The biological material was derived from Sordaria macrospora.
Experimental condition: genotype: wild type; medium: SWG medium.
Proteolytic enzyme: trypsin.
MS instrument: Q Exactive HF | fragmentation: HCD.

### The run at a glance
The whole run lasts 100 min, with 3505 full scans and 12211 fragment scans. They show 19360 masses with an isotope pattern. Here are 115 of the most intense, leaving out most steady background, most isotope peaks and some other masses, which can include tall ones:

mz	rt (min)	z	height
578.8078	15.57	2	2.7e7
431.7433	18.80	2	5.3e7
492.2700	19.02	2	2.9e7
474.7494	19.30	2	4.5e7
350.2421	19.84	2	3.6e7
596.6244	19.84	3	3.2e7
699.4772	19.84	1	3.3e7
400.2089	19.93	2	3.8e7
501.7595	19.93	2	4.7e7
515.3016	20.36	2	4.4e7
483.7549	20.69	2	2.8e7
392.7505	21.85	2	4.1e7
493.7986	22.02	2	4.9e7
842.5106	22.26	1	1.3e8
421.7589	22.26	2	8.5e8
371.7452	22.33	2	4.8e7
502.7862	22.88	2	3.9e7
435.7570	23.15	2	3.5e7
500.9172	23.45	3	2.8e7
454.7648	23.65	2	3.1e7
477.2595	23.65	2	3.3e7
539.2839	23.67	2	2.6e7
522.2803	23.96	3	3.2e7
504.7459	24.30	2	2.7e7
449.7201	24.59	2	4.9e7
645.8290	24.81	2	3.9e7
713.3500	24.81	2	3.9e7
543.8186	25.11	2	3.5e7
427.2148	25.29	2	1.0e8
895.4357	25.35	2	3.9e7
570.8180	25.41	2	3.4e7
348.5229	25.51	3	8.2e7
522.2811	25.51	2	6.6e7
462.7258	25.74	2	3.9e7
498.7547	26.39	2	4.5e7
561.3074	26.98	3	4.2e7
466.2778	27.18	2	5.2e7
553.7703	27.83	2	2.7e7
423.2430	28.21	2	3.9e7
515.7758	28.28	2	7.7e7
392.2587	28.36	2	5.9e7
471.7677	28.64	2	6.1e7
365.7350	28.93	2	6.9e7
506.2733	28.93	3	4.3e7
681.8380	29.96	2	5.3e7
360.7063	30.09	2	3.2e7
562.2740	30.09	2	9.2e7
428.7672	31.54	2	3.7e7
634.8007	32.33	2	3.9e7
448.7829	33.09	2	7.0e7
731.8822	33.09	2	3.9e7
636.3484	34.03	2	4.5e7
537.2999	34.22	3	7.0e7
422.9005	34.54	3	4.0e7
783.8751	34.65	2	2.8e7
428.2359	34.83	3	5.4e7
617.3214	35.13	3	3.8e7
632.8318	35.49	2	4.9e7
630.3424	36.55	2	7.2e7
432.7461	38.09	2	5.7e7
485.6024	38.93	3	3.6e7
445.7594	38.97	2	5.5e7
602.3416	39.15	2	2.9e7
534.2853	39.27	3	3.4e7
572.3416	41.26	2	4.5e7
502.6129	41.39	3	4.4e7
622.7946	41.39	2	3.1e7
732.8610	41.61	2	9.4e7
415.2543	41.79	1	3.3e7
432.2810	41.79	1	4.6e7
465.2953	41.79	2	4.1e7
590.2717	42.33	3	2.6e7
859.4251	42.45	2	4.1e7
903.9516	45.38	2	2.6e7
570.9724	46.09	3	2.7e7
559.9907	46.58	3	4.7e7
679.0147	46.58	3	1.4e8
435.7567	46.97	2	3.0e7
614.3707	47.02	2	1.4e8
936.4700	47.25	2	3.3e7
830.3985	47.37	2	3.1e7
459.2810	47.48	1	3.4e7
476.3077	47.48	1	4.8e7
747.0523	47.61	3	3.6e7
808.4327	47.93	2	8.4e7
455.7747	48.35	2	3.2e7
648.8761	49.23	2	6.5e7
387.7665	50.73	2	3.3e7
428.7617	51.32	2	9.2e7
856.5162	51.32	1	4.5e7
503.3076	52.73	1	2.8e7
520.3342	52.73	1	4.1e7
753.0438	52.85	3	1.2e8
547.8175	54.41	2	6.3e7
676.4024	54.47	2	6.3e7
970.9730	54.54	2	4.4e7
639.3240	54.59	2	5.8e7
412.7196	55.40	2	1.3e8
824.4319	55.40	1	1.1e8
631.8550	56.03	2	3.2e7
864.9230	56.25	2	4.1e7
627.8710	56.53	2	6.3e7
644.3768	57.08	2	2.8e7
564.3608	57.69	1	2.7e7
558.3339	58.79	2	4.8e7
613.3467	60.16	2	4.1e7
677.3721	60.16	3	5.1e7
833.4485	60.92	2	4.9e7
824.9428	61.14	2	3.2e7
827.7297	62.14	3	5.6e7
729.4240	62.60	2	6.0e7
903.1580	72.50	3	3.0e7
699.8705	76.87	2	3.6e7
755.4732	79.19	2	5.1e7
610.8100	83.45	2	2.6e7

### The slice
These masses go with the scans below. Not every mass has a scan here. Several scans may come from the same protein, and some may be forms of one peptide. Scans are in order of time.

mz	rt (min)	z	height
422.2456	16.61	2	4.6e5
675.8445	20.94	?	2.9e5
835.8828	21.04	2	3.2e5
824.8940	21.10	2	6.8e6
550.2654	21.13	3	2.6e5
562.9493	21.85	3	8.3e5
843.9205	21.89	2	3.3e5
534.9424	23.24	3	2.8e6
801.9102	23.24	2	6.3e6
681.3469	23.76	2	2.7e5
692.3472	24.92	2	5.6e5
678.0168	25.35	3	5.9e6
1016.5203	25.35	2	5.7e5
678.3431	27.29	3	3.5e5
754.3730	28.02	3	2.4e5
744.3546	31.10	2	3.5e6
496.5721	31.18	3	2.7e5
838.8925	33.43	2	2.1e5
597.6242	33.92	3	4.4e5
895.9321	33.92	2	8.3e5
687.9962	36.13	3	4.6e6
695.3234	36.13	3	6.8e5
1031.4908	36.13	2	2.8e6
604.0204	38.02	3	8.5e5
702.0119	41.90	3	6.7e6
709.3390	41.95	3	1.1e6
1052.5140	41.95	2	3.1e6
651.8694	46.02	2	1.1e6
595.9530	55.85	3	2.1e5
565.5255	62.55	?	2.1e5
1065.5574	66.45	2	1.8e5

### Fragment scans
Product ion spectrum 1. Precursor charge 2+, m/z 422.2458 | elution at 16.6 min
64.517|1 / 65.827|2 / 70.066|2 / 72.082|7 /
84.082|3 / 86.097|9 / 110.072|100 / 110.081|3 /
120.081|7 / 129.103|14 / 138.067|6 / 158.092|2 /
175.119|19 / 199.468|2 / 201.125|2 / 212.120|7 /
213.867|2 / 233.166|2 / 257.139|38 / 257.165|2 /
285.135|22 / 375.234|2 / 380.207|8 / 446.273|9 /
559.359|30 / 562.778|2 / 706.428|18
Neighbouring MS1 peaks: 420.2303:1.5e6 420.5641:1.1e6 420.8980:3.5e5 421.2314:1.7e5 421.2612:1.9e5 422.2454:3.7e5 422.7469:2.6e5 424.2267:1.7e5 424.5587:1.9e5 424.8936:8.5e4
Suggested sequence: HFIATVR
Posterior probability: 99%
Marked peaks:
y1	175.119
y3	375.234
y4	446.273
y5	559.359
y6	706.428
b2	285.135
y1-NH3	158.092
b3-H2O	380.207
a2	257.139
TV internal	201.125
immonium V	72.082
immonium L/I	86.097
immonium H	110.072
immonium F	120.081

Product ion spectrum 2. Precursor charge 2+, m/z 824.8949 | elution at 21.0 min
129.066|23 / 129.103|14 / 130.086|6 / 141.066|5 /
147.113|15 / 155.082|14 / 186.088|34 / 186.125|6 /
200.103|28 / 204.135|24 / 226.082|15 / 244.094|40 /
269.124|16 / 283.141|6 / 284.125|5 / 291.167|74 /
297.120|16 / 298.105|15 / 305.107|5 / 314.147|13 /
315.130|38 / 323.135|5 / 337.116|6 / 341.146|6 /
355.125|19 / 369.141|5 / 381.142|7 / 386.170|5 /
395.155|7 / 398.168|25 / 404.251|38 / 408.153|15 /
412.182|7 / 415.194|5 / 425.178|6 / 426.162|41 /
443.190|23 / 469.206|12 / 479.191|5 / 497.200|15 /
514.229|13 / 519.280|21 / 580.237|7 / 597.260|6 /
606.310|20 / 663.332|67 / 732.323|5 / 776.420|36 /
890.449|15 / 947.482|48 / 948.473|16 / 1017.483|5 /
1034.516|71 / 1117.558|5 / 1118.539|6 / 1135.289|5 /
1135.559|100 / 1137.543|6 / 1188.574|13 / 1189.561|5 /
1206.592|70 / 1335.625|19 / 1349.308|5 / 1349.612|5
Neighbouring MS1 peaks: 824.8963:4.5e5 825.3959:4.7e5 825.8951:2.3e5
Suggested sequence: GAANEATSGNLGSDISGK
Posterior probability: 99%
Marked peaks:
y1	147.113
y2	204.135
y3	291.167
y4	404.251
y5	519.280
y6	606.310
y7	663.332
y8	776.420
y9	890.449
y10	947.482
y11	1034.516
y12	1135.559
y13	1206.592
y14	1335.625
b2	129.066
b3	200.103
b4	314.147
b5	443.190
b6	514.229
y1-H2O	129.103
y1-NH3	130.086
y2-H2O	186.125
y11-NH3	1017.483
y12-H2O	1117.558
y12-NH3	1118.539
y13-H2O	1188.574
y13-NH3	1189.561
b4-NH3	297.120
b5-H2O	425.178
b5-NH3	426.162
b6-NH3	497.200
b7-H2O	597.260
a5	415.194
AN internal	186.088
NE-H2O internal	226.082
NE internal	244.094
ANE internal	315.130
AANE internal	386.170

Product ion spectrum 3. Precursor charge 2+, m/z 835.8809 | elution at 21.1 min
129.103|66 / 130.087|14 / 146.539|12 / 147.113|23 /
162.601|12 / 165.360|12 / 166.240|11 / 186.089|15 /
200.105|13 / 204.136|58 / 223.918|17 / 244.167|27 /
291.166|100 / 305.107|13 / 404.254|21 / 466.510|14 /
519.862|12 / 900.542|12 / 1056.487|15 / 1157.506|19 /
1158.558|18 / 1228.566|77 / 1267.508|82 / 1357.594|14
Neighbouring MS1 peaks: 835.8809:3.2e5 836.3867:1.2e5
Suggested sequence: GAANEATSGNLGSDISGK + a sodium ion in place of a proton (+21.982 Da) (site open)
Posterior probability: 40%
Marked peaks:
y1	147.113
y2	204.136
y3	291.166
y4	404.254
y11	1056.487
y13	1228.566
y14	1357.594
b3	200.105
b14	1267.508
y1-H2O	129.103
y1-NH3	130.087
AN internal	186.089

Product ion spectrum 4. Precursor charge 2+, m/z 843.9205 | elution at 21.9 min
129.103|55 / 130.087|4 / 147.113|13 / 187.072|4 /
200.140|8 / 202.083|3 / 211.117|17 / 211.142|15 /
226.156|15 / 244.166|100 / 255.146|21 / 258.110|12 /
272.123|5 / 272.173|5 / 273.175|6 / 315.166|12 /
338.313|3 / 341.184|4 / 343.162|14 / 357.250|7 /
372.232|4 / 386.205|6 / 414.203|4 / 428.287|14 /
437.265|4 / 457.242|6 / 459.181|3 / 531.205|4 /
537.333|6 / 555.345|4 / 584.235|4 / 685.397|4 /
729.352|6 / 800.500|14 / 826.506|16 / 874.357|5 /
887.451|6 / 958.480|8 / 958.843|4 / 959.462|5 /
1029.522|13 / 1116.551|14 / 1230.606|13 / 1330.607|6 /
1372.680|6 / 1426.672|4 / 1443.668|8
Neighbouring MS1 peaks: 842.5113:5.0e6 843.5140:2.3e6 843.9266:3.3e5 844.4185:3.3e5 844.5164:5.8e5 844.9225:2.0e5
Suggested sequence: AKDAANSAASDAADALPK
Posterior probability: 99%
Marked peaks:
y1	147.113
y2	244.166
y3	357.250
y4	428.287
y7	685.397
y9	887.451
y10	958.480
y11	1029.522
y12	1116.551
y13	1230.606
y15	1372.680
b2	200.140
b3	315.166
b4	386.205
b5	457.242
b8	729.352
b15	1330.607
b16	1443.668
y1-H2O	129.103
y1-NH3	130.087
y2-H2O	226.156
DA internal	187.072
NS internal	202.083
DAA internal	258.110

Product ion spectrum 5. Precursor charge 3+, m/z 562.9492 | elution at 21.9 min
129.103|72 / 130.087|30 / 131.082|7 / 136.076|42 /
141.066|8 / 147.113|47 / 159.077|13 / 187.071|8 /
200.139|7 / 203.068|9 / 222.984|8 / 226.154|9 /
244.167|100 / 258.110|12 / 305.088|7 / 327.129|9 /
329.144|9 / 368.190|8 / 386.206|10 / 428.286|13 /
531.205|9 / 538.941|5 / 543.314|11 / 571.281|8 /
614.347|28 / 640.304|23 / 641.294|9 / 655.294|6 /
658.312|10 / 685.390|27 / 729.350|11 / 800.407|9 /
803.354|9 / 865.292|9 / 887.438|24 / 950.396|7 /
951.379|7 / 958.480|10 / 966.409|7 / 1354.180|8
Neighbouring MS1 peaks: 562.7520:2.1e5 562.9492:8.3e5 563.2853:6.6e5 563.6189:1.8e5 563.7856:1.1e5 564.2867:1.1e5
The same neutral mass as scan 4, in a different charge state and at about the same time. The peaks in common include that scan's b2, b4, b8, y1, y2, y4, y7 and y10.
Suggested sequence: AKDAANSAASDAADALPK
Posterior probability: 99%
Marked peaks:
y1	147.113
y2	244.167
y4	428.286
y5	543.314
y6	614.347
y7	685.390
y8	800.407
y10	958.480
b2	200.139
b4	386.206
b6	571.281
b7	658.312
b8	729.350
b10	887.438
y1-H2O	129.103
y1-NH3	130.087
y2-H2O	226.154
b4-H2O	368.190
b7-H2O	640.304
b7-NH3	641.294
SA-CO internal	131.082
SA-H2O internal	141.066
SA internal	159.077
DA internal	187.071
SD internal	203.068
DAA internal	258.110
AADA internal	329.144

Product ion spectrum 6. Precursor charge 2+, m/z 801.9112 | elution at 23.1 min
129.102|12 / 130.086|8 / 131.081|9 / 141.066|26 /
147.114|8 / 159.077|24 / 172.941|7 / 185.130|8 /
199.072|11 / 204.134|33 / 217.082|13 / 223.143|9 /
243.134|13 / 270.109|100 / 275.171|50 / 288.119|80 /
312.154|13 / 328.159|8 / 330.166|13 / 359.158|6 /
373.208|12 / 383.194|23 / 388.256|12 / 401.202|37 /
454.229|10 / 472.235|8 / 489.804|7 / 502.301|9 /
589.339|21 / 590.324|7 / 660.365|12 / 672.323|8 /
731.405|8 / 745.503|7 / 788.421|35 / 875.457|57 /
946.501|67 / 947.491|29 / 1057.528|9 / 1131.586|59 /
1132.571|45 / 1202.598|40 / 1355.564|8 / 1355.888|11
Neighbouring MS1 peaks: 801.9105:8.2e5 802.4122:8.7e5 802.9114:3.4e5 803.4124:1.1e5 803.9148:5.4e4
Suggested sequence: ASELAGQASGAASNIAGK
Posterior probability: 99%
Marked peaks:
y1	147.114
y2	204.134
y3	275.171
y4	388.256
y5	502.301
y6	589.339
y7	660.365
y8	731.405
y9	788.421
y10	875.457
y11	946.501
y13	1131.586
y14	1202.598
b2	159.077
b3	288.119
b4	401.202
b5	472.235
y1-H2O	129.102
y1-NH3	130.086
y12-NH3	1057.528
b2-H2O	141.066
b3-H2O	270.109
b4-H2O	383.194
b5-H2O	454.229
a2	131.081
a4	373.208
LA internal	185.130
SE-H2O internal	199.072
SE internal	217.082
EL internal	243.134
SEL-H2O internal	312.154
AGQA internal	328.159
SEL internal	330.166

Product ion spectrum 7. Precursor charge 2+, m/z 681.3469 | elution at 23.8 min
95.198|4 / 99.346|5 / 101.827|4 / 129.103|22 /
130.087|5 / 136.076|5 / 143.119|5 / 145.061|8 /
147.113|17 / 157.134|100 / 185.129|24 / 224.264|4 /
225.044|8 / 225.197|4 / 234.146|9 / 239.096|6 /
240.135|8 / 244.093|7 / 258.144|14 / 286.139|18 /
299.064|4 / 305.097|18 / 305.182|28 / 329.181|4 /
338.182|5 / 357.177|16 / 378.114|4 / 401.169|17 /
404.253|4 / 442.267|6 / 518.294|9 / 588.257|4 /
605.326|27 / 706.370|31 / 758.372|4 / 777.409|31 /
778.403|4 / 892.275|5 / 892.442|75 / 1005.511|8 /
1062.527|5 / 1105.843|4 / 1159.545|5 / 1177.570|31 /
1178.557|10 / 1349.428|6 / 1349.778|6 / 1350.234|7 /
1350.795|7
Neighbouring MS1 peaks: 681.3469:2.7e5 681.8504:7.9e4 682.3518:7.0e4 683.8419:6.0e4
Suggested sequence: ALDGIDATSNVASK
Posterior probability: 90%
Marked peaks:
y1	147.113
y2	234.146
y3	305.182
y4	404.253
y5	518.294
y6	605.326
y7	706.370
y8	777.409
y9	892.442
y10	1005.511
y12	1177.570
b2	185.129
b4	357.177
y1-H2O	129.103
y1-NH3	130.087
y12-H2O	1159.545
a2	157.134
a4	329.181
VAS-H2O internal	240.135
VAS internal	258.144
LDG internal	286.139
DGID internal	401.169

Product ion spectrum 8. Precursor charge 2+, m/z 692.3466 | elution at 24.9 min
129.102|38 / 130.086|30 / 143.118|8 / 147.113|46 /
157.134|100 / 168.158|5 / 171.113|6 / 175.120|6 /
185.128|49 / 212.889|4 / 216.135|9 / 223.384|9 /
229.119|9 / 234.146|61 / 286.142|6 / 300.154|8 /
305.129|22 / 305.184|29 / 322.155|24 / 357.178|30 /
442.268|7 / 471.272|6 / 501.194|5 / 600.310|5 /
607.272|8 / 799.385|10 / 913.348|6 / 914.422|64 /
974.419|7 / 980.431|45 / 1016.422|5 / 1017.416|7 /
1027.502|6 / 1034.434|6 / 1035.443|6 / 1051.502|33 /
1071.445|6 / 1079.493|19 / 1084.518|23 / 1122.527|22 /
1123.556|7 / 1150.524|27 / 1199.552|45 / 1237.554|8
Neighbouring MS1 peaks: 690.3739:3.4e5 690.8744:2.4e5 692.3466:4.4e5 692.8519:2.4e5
Compared with scan 7, this peptide measures about 22.00 Da heavier. Shared peaks include that scan's b2, b4, y1, y2 and y3. Shifted by that mass: scan 7's y9 to 914.422, y10 to 1027.502, y12 to 1199.552.
Suggested sequence: ALDGIDATSNVASK with a sodium ion in place of a proton (+21.982 Da) (unlocalised)
Posterior probability: 90%
Marked peaks:
y1	147.113
y2	234.146
y3	305.184
y9	914.422
y10	1027.502
y11	1084.518
y12	1199.552
b2	185.128
b3	300.154
b4	357.178
b6	607.272
b10	980.431
b11	1079.493
b12	1150.524
b13	1237.554
y1-H2O	129.102
y1-NH3	130.086
y2-H2O	216.135
a2	157.134
a11	1051.502
GI-CO internal	143.118
GI internal	171.113
LD internal	229.119
LDG internal	286.142

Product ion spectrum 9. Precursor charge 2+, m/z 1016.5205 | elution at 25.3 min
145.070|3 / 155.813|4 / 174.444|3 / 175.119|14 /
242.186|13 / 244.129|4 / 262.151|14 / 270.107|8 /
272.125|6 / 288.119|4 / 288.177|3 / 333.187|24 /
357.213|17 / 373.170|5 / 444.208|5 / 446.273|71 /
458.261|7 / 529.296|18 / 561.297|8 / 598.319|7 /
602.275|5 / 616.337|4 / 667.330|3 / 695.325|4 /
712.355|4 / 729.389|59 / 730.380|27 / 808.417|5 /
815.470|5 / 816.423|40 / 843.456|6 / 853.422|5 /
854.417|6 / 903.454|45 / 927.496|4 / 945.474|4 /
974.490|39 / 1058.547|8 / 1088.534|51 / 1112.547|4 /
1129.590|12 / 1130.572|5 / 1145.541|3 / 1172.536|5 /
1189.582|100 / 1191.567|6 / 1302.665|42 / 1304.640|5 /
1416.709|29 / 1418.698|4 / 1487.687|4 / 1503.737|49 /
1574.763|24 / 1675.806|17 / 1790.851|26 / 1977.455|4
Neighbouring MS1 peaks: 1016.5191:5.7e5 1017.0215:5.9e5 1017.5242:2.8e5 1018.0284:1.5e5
Suggested sequence: LKDTASNLTNASSPADLASR
Posterior probability: 99%
Marked peaks:
y1	175.119
y2	262.151
y3	333.187
y4	446.273
y5	561.297
y7	729.389
y8	816.423
y9	903.454
y10	974.490
y11	1088.534
y12	1189.582
y13	1302.665
y14	1416.709
y15	1503.737
y16	1574.763
y18	1790.851
b2	242.186
b3	357.213
b4	458.261
b5	529.296
b7	730.380
b8	843.456
b10	1058.547
b11	1129.590
b6-H2O	598.319
KD internal	244.129
DTA-H2O internal	270.107
SSP internal	272.125
DTA internal	288.119

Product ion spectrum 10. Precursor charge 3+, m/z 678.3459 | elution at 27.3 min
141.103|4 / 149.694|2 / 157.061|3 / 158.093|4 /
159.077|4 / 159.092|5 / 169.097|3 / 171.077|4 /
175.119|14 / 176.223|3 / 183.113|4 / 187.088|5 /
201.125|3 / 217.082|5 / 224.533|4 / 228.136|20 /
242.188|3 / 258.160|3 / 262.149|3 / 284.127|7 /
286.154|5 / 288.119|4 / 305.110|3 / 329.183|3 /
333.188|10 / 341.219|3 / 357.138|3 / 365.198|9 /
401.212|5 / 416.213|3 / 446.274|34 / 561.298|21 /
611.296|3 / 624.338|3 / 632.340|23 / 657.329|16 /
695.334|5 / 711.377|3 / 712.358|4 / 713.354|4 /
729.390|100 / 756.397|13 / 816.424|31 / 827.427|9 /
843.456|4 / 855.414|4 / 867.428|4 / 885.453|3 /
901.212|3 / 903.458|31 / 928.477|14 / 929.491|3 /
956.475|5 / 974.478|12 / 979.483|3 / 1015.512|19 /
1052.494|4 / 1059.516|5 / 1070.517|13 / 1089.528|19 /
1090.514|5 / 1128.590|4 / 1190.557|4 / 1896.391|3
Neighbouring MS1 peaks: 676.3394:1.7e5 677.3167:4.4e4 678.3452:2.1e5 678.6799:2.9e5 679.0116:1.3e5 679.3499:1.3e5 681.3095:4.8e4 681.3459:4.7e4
Against scan 9, the neutral mass is about 0.99 Da heavier. Shared peaks include that scan's y2, y3, y4, y5, y7, y8, y9 and y10. Moved by the same mass: scan 9's b10 to 1059.516, y11 to 1089.528, y12 to 1190.557.
Suggested sequence: LKDTASNLTN(+0.98)ASSPADLASR
Posterior probability: 99%
Marked peaks:
y1	175.119
y2	262.149
y3	333.188
y4	446.274
y5	561.298
y6	632.340
y7	729.390
y7 2+	365.198
y8	816.424
y9	903.458
y10	974.478
y11	1089.528
y12	1190.557
b2	242.188
b8	843.456
b10	1059.516
y1-NH3	158.093
y7-H2O	711.377
y9-H2O	885.453
y10-H2O	956.475
b7-H2O	712.358
b7-NH3	713.354
PA-CO internal	141.103
AS internal	159.077
PA internal	169.097
DT internal	217.082
NL internal	228.136
PAD internal	284.127
DTA internal	288.119
NLT internal	329.183
KDTA internal	416.213

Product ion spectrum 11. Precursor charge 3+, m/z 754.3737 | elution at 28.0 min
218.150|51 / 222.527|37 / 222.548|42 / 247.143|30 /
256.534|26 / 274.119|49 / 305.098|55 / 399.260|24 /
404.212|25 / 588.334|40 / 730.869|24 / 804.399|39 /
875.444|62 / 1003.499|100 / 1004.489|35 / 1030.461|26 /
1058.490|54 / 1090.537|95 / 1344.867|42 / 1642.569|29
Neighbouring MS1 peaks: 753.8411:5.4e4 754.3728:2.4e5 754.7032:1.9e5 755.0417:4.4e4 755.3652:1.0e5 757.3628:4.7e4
Suggested sequence: AKGAANEASSGNLSGAASELAGEAK
Posterior probability: 90%
Marked peaks:
y2	218.150
y4	404.212
y6	588.334
y8	804.399
y9	875.444
y11	1003.499
y12	1090.537
b12	1058.490

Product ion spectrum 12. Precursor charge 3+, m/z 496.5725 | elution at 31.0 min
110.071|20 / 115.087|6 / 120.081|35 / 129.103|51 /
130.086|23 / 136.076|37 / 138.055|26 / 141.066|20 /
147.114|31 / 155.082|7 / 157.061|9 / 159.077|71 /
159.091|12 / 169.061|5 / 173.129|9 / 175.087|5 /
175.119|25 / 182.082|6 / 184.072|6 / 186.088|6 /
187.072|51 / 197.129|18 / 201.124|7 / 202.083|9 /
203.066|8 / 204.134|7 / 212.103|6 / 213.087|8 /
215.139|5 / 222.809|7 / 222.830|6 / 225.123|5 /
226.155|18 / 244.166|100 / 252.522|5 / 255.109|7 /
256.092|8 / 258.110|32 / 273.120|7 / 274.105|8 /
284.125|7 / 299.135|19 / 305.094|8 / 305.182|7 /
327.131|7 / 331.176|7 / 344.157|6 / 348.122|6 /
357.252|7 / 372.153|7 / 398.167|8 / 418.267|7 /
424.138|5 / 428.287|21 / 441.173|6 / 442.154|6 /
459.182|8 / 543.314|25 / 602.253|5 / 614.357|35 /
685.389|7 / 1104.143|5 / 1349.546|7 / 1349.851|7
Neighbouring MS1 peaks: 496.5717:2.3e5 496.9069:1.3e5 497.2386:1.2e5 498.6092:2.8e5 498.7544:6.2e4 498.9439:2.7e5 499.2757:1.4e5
Compared with scan 5, the neutral mass is about 199.13 Da lighter. Shared peaks include that scan's y1, y2, y4, y5, y6 and y7. Shifted by that mass: scan 5's b4 to 187.072 (b2 here), b6 to 372.153 (b4 here), b7 to 459.182 (b5 here).
Suggested sequence: DAANSAASDAADALPK
Posterior probability: 99%
Marked peaks:
y1	147.114
y2	244.166
y3	357.252
y4	428.287
y5	543.314
y6	614.357
y7	685.389
b2	187.072
b3	258.110
b4	372.153
b5	459.182
y1-H2O	129.103
y1-NH3	130.086
y2-H2O	226.155
b2-H2O	169.061
b5-H2O	441.173
b5-NH3	442.154
a2	159.077
a4	344.157
NS-H2O internal	184.072
AN internal	186.088
NS internal	202.083
SD internal	203.066
ANS-H2O internal	255.109
ASD-H2O internal	256.092
ANS internal	273.120
ASD internal	274.105

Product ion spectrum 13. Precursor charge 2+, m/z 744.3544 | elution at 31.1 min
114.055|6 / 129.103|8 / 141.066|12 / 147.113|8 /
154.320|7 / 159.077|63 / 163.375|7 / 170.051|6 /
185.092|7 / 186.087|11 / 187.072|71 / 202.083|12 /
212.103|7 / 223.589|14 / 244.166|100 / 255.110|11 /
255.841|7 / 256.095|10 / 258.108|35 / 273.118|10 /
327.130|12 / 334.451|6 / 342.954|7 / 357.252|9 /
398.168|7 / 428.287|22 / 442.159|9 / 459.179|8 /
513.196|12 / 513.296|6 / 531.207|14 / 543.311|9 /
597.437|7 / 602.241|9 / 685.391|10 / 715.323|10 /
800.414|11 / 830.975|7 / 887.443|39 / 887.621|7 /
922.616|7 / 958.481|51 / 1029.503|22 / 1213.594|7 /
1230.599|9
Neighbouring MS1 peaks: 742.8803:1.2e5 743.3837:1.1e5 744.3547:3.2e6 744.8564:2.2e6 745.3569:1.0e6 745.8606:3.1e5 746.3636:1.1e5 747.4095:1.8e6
The same neutral mass as scan 12, in a different charge state and at about the same time. Recurring here: scan 12's b3, b5, y1, y2, y3, y4, y5 and y7.
Suggested sequence: DAANSAASDAADALPK
Posterior probability: 95%
Marked peaks:
y1	147.113
y2	244.166
y3	357.252
y4	428.287
y5	543.311
y7	685.391
y8	800.414
y9	887.443
y10	958.481
y11	1029.503
y13	1230.599
b2	187.072
b3	258.108
b5	459.179
y1-H2O	129.103
b5-NH3	442.159
b6-NH3	513.196
a2	159.077
AN internal	186.087
NS internal	202.083
ANS-H2O internal	255.110
ANS internal	273.118

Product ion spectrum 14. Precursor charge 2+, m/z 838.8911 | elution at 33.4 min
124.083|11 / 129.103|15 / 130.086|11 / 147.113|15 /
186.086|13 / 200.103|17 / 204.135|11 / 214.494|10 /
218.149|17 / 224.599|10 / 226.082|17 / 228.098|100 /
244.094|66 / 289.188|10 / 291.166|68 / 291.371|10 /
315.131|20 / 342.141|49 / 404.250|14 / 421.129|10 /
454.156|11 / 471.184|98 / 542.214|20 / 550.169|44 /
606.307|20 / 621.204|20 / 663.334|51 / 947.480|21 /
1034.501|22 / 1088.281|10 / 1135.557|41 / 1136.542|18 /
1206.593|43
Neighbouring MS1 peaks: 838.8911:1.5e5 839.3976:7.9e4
Against scan 2, the neutral mass is about 27.99 Da heavier. Shared peaks include that scan's y3, y4, y6, y7, y10, y11, y12 and y13. Moved by the same mass: scan 2's b3 to 228.098, b4 to 342.141, b5 to 471.184, b6 to 542.214.
Suggested sequence: (+27.99)-GAANEATSGNLGSDISGK
Posterior probability: 85%
Marked peaks:
y1	147.113
y2	204.135
y3	291.166
y4	404.250
y6	606.307
y7	663.334
y10	947.480
y11	1034.501
y12	1135.557
y13	1206.593
b3	228.098
b4	342.141
b5	471.184
b6	542.214
y1-H2O	129.103
y1-NH3	130.086
b5-NH3	454.156
a3	200.103
AN internal	186.086
NE-H2O internal	226.082
NE internal	244.094
ANE internal	315.131

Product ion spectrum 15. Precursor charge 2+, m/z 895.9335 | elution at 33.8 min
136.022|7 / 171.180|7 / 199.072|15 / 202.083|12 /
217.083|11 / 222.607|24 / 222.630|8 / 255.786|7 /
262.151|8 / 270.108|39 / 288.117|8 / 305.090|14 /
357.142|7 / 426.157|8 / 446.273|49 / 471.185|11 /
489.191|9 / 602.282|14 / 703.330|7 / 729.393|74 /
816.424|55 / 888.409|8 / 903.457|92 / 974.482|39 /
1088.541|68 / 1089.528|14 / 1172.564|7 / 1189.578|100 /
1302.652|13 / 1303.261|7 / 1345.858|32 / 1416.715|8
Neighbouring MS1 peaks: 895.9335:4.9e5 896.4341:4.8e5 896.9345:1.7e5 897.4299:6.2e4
Against scan 9, this peptide measures about 241.17 Da lighter. Recurring here: scan 9's y7, y8, y9, y10, y11, y12, y13 and y14. Shifted by that mass: that scan's b4 to 217.083 (b2 here), b5 to 288.117 (b3 here), b8 to 602.282 (b6 here), b11 to 888.409 (b9 here).
Suggested sequence: DTASNLTNASSPADLASR
Posterior probability: 99%
Marked peaks:
y2	262.151
y4	446.273
y7	729.393
y8	816.424
y9	903.457
y10	974.482
y11	1088.541
y12	1189.578
y13	1302.652
y14	1416.715
b2	217.083
b3	288.117
b5	489.191
b6	602.282
b7	703.330
b9	888.409
y12-NH3	1172.564
b2-H2O	199.072
b3-H2O	270.108
b4-H2O	357.142
b5-H2O	471.185
SN internal	202.083

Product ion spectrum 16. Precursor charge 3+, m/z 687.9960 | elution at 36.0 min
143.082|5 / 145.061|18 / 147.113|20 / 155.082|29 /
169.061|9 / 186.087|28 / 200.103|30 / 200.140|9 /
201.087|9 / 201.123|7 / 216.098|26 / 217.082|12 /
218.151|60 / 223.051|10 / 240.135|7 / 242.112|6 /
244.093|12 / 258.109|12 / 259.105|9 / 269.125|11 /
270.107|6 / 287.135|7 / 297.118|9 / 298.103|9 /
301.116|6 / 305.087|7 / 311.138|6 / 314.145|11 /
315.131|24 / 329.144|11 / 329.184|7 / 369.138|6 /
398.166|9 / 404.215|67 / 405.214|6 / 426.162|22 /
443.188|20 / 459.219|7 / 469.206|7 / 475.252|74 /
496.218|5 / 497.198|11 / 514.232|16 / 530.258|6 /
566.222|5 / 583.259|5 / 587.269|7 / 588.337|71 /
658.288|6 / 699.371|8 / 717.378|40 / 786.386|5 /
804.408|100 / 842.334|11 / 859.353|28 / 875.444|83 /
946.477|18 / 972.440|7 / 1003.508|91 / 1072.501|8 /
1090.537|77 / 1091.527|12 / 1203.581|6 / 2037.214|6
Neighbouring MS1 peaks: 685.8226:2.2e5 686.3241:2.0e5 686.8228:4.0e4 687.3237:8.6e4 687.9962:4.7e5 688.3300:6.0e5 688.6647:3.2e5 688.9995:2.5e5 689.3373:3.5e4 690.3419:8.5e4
Compared with scan 11, the neutral mass is about 199.13 Da lighter. Shared peaks include that scan's y2, y4, y6, y8, y9, y11 and y12. Moved by the same mass: that scan's b12 to 859.353 (b10 here).
Suggested sequence: GAANEASSGNLSGAASELAGEAK
Posterior probability: 99%
Marked peaks:
y1	147.113
y2	218.151
y4	404.215
y5	475.252
y6	588.337
y7	717.378
y8	804.408
y9	875.444
y10	946.477
y11	1003.508
y12	1090.537
b3	200.103
b4	314.145
b5	443.188
b6	514.232
b10	859.353
b11	972.440
y2-H2O	200.140
y2-NH3	201.123
y3-H2O	329.184
y7-H2O	699.371
b4-NH3	297.118
b5-NH3	426.162
b6-H2O	496.218
b6-NH3	497.198
b10-NH3	842.334
AA internal	143.082
SG internal	145.061
AN internal	186.087
EA internal	201.087
SGA internal	216.098
SE internal	217.082
NE internal	244.093
AGE internal	258.109
SGN internal	259.105
SGAA internal	287.135
ANE internal	315.131
AGEA internal	329.144

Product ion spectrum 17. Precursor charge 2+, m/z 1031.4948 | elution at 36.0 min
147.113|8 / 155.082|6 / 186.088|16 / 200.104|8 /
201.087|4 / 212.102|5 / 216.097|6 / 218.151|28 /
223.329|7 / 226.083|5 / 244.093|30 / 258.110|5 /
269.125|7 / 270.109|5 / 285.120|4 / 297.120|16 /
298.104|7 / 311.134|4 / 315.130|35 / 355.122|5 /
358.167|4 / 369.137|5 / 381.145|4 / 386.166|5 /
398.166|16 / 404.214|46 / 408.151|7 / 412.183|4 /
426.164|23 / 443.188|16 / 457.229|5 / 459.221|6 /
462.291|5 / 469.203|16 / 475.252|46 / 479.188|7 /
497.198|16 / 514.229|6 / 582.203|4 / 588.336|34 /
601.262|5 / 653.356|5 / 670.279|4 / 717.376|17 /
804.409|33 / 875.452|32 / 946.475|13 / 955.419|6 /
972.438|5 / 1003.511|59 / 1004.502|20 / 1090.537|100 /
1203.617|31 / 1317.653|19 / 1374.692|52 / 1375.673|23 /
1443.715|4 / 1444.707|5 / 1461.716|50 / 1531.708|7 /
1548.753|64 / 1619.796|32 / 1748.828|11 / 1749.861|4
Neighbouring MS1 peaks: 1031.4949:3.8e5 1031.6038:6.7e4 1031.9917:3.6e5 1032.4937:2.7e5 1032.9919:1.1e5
Same neutral mass as scan 16, in a different charge state and at about the same time. Recurring here: that scan's y5, y6, y7, y8, y9, y10, y11 and y12.
Suggested sequence: GAANEASSGNLSGAASELAGEAK
Posterior probability: 99%
Marked peaks:
y1	147.113
y2	218.151
y4	404.214
y5	475.252
y6	588.336
y7	717.376
y8	804.409
y9	875.452
y10	946.475
y11	1003.511
y12	1090.537
y13	1203.617
y14	1317.653
y15	1374.692
y16	1461.716
y17	1548.753
y18	1619.796
y19	1748.828
b3	200.104
b5	443.188
b6	514.229
b7	601.262
b11	972.438
y16-H2O	1443.715
y16-NH3	1444.707
y17-NH3	1531.708
b4-NH3	297.120
b5-NH3	426.164
b6-NH3	497.198
b8-H2O	670.279
b11-NH3	955.419
AN internal	186.088
EA internal	201.087
SGA internal	216.097
NE-H2O internal	226.083
NE internal	244.093
AGE internal	258.110
ANE internal	315.130
AANE internal	386.166

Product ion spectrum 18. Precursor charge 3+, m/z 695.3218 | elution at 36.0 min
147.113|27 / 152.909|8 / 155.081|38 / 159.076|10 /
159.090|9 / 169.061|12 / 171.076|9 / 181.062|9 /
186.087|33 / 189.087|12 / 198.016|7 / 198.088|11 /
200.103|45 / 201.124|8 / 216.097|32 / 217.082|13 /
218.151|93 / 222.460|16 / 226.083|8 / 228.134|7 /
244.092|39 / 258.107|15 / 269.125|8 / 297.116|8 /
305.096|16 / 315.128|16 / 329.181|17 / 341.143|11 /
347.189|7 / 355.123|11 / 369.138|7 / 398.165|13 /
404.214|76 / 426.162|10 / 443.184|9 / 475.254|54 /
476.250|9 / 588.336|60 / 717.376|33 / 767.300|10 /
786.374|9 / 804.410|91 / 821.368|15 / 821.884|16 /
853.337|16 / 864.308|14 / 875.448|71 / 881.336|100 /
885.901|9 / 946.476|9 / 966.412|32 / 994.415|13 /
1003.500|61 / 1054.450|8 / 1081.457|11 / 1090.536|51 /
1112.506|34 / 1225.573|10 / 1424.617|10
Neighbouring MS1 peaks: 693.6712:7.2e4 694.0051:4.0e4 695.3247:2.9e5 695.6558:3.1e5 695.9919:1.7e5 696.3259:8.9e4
Against scan 17, this peptide measures about 21.97 Da heavier. The peaks in common include scan 17's y5, y6, y7, y8, y9, y10, y11 and y12. Moved by the same mass: that scan's b11 to 994.415.
Suggested sequence: GAANEASSGNLSGAASELAGEAK and a sodium ion in place of a proton (+21.982 Da), position not fixed by the fragments
Posterior probability: 90%
Marked peaks:
y1	147.113
y2	218.151
y3	347.189
y4	404.214
y5	475.254
y6	588.336
y7	717.376
y8	804.410
y9	875.448
y10	946.476
y11	1003.500
y12	1090.536
y19 2+	885.901
b3	200.103
b9	767.300
b10	881.336
b11	994.415
b12	1081.457
y2-NH3	201.124
y3-H2O	329.181
b4-NH3	297.116
b10-NH3	864.308
a10	853.337
AS internal	159.076
AN internal	186.087
SE-CO internal	189.087
SGA-H2O internal	198.088
SGA internal	216.097
SE internal	217.082
NL internal	228.134
AGE internal	258.107

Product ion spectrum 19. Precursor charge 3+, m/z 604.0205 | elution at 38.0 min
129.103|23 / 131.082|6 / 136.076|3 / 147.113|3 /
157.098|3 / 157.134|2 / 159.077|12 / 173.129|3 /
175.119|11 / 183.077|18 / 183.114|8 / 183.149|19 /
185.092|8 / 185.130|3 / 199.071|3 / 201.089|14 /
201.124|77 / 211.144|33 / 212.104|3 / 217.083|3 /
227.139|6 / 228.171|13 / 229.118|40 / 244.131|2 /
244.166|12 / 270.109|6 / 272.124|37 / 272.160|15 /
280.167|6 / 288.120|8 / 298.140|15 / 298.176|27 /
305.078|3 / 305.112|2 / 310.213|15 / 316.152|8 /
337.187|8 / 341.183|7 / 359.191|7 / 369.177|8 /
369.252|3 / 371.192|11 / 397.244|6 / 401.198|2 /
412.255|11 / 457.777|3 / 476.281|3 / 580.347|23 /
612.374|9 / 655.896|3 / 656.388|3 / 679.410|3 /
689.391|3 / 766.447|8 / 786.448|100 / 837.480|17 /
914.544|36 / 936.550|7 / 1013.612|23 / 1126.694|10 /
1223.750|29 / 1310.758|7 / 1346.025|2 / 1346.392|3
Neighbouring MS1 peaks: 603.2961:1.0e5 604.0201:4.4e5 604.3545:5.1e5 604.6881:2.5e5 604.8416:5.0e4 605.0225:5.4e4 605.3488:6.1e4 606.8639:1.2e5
Suggested sequence: VESALSPLVKPNVSTLR
Posterior probability: 99%
Marked peaks:
y1	175.119
y4	476.281
y6	689.391
y7	786.448
y8	914.544
y8 2+	457.777
y9	1013.612
y10	1126.694
y11	1223.750
y11 2+	612.374
y12 2+	655.896
b2	229.118
b3	316.152
b3-H2O	298.140
b4-H2O	369.177
a2	201.124
SA-CO internal	131.082
SP-CO internal	157.098
AL-CO internal	157.134
SA internal	159.077
PL-CO internal	183.149
SP internal	185.092
AL internal	185.130
ES-H2O internal	199.071
PL internal	211.144
PN internal	212.104
ES internal	217.083
VK internal	228.171
ESA-H2O internal	270.109
SAL internal	272.160
LSP-H2O internal	280.167
ESA internal	288.120
LSP internal	298.176
PLV internal	310.213
SALS internal	359.191
SPLV internal	397.244

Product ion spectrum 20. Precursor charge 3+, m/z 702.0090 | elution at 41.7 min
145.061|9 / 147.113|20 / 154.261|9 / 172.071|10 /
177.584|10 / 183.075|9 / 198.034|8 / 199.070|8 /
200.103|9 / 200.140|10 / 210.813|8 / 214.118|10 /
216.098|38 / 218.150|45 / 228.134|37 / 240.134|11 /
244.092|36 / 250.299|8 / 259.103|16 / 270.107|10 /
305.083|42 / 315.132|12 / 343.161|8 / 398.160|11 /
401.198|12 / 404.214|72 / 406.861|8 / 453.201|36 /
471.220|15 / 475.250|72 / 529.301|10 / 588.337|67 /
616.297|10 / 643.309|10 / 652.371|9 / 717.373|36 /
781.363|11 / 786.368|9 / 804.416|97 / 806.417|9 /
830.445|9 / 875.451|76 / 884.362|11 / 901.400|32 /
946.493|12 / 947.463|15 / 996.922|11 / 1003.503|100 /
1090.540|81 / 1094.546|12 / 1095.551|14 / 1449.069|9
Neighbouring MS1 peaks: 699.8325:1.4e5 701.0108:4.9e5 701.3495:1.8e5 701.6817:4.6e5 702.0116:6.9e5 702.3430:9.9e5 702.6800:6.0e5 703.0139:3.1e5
Suggested sequence: GAVNEATSGNLSGAASELAGEAK
Posterior probability: 99%
Marked peaks:
y1	147.113
y2	218.150
y4	404.214
y5	475.250
y6	588.337
y7	717.373
y8	804.416
y9	875.451
y10	946.493
y11	1003.503
y12	1090.540
b3	228.134
b5	471.220
b7	643.309
b10	901.400
b5-H2O	453.201
b10-NH3	884.362
a3	200.140
SG internal	145.061
GN internal	172.071
GAA internal	200.103
VN internal	214.118
SGA internal	216.098
NE internal	244.092
SGN internal	259.103
NEA internal	315.132
VNE internal	343.161

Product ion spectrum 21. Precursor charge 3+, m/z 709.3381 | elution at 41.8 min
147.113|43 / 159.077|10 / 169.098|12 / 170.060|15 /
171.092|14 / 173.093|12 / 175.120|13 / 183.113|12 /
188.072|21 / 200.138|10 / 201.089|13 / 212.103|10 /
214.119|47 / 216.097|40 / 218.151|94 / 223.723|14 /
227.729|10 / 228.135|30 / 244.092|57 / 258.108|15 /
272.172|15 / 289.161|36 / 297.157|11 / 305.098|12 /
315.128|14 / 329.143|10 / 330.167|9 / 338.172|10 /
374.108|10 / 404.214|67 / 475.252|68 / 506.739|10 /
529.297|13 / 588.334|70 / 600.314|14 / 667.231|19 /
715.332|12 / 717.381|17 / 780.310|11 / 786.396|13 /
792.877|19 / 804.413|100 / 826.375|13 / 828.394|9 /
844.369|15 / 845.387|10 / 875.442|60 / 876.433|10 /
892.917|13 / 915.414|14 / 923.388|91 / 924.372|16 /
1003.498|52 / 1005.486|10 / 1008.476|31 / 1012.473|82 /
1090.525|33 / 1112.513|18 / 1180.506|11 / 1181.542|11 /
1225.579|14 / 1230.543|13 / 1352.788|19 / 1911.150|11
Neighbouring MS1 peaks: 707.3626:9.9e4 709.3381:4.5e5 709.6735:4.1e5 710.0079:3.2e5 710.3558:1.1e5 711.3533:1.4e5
Suggested sequence: no peptide assigned

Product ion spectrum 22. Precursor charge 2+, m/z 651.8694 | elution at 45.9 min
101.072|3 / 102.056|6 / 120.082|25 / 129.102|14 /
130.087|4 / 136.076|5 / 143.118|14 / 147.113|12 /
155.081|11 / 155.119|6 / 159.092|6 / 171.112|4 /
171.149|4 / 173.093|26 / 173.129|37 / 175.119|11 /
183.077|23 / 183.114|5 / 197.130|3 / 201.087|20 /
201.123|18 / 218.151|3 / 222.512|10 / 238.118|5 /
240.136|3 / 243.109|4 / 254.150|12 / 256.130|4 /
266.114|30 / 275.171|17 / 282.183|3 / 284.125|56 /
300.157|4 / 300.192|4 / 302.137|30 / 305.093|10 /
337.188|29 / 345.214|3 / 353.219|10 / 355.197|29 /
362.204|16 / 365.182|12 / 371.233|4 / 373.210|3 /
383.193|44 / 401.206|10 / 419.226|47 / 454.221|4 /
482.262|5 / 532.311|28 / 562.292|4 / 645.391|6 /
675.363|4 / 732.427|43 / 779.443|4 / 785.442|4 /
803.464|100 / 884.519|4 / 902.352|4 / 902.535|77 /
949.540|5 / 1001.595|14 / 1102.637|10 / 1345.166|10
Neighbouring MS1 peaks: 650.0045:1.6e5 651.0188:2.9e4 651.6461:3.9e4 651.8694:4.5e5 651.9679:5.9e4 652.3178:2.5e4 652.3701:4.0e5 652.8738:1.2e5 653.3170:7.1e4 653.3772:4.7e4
Suggested sequence: EATVVASLLGSGAK
Posterior probability: 99%
Marked peaks:
y1	147.113
y2	218.151
y3	275.171
y4	362.204
y5	419.226
y6	532.311
y7	645.391
y8	732.427
y9	803.464
y10	902.535
y11	1001.595
y12	1102.637
b2	201.087
b3	302.137
b4	401.206
b9	884.519
y1-H2O	129.102
y1-NH3	130.087
y2-NH3	201.123
y9-H2O	785.442
b2-H2O	183.077
b3-H2O	284.125
b4-H2O	383.193
b5-H2O	482.262
a1	102.056
a2	173.093
a4	373.210
VA-CO internal	143.118
VA internal	171.112
TVV-H2O internal	282.183
TVV internal	300.192
ATVV internal	371.233

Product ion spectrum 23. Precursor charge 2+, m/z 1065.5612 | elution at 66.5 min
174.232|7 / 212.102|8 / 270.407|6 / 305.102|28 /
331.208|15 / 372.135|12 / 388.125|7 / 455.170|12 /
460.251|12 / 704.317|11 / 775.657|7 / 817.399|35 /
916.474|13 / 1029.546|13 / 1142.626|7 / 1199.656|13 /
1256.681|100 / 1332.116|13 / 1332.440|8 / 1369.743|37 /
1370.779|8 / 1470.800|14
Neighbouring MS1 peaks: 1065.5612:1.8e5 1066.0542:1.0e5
Suggested sequence: VSTPGGC(+57.02)TIGGLLVLEDEGVR at M+1
Posterior probability: 99%
Marked peaks:
y3	331.208
y4	460.251
y6	704.317
y7	817.399
y8	916.474
y9	1029.546
y10	1142.626
y11	1199.656
y12	1256.681
y13	1369.743
y14	1470.800
PGG internal	212.102

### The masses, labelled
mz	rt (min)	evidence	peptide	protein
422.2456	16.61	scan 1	HFIATVR	Pyrroline-5-carboxylate reductase (A0A8S9A3Q4)
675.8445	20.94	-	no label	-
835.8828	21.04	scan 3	GAANEATSGNLGSDISGK plus a sodium ion in place of a proton (+21.982 Da), site not determined (only a guess)	LEA domain protein (A0A8S8ZK75), if the peptide is right
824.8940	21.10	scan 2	GAANEATSGNLGSDISGK	LEA domain protein (A0A8S8ZK75)
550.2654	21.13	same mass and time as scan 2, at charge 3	GAANEATSGNLGSDISGK	LEA domain protein (A0A8S8ZK75)
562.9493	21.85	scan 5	AKDAANSAASDAADALPK	LEA domain protein (A0A8S8ZK75)
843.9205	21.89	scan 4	AKDAANSAASDAADALPK	LEA domain protein (A0A8S8ZK75)
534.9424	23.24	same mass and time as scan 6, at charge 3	ASELAGQASGAASNIAGK	LEA domain protein (A0A8S8ZK75)
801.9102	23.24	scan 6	ASELAGQASGAASNIAGK	LEA domain protein (A0A8S8ZK75)
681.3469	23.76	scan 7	ALDGIDATSNVASK	LEA domain protein (A0A8S8ZK75)
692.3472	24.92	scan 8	ALDGIDATSNVASK with a sodium ion in place of a proton (+21.982 Da) (unlocalised)	LEA domain protein (A0A8S8ZK75)
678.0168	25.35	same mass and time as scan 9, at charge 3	LKDTASNLTNASSPADLASR	LEA domain protein (A0A8S8ZK75)
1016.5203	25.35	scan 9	LKDTASNLTNASSPADLASR	LEA domain protein (A0A8S8ZK75)
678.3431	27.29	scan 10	LKDTASNLTN(+0.98)ASSPADLASR	LEA domain protein (A0A8S8ZK75)
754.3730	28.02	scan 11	AKGAANEASSGNLSGAASELAGEAK	LEA domain protein (A0A8S8ZK75)
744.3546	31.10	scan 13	DAANSAASDAADALPK	LEA domain protein (A0A8S8ZK75)
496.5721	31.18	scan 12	DAANSAASDAADALPK	LEA domain protein (A0A8S8ZK75)
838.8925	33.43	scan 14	(+27.99)-GAANEATSGNLGSDISGK	LEA domain protein (A0A8S8ZK75)
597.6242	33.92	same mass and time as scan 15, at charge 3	DTASNLTNASSPADLASR	LEA domain protein (A0A8S8ZK75)
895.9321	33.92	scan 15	DTASNLTNASSPADLASR	LEA domain protein (A0A8S8ZK75)
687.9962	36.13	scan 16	GAANEASSGNLSGAASELAGEAK	LEA domain protein (A0A8S8ZK75)
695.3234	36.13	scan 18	GAANEASSGNLSGAASELAGEAK + a sodium ion in place of a proton (+21.982 Da) (site open)	LEA domain protein (A0A8S8ZK75)
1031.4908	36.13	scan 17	GAANEASSGNLSGAASELAGEAK	LEA domain protein (A0A8S8ZK75)
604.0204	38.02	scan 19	VESALSPLVKPNVSTLR	Pyrroline-5-carboxylate reductase (A0A8S9A3Q4)
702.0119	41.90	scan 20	GAVNEATSGNLSGAASELAGEAK	LEA domain protein (A0A8S8ZK75)
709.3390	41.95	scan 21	no label	-
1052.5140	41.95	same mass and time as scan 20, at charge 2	GAVNEATSGNLSGAASELAGEAK	LEA domain protein (A0A8S8ZK75)
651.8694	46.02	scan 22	EATVVASLLGSGAK	Pyrroline-5-carboxylate reductase (A0A8S9A3Q4)
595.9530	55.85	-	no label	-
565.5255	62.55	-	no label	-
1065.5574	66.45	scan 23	VSTPGGC(+57.02)TIGGLLVLEDEGVR at M+1	Pyrroline-5-carboxylate reductase (A0A8S9A3Q4)

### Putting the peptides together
- Scans 1, 19, 22 and 23: 4 peptides of Pyrroline-5-carboxylate reductase (SMACR_08891, A0A8S9A3Q4). These scans cover residues 54-60, 68-84, 282-302 and 311-324 of its 331 residues.
- Scans 2, 4, 5, 6, 7, 8, 9, 10, 11, 12, 13, 14, 15, 16, 17, 18 and 20: 10 peptides of LEA domain protein (SMACR_05938, A0A8S8ZK75). These scans cover residues 57-108, 114-131, 134-156, 168-185 and 204-228 of its 304 residues. Scan 3 may belong here too.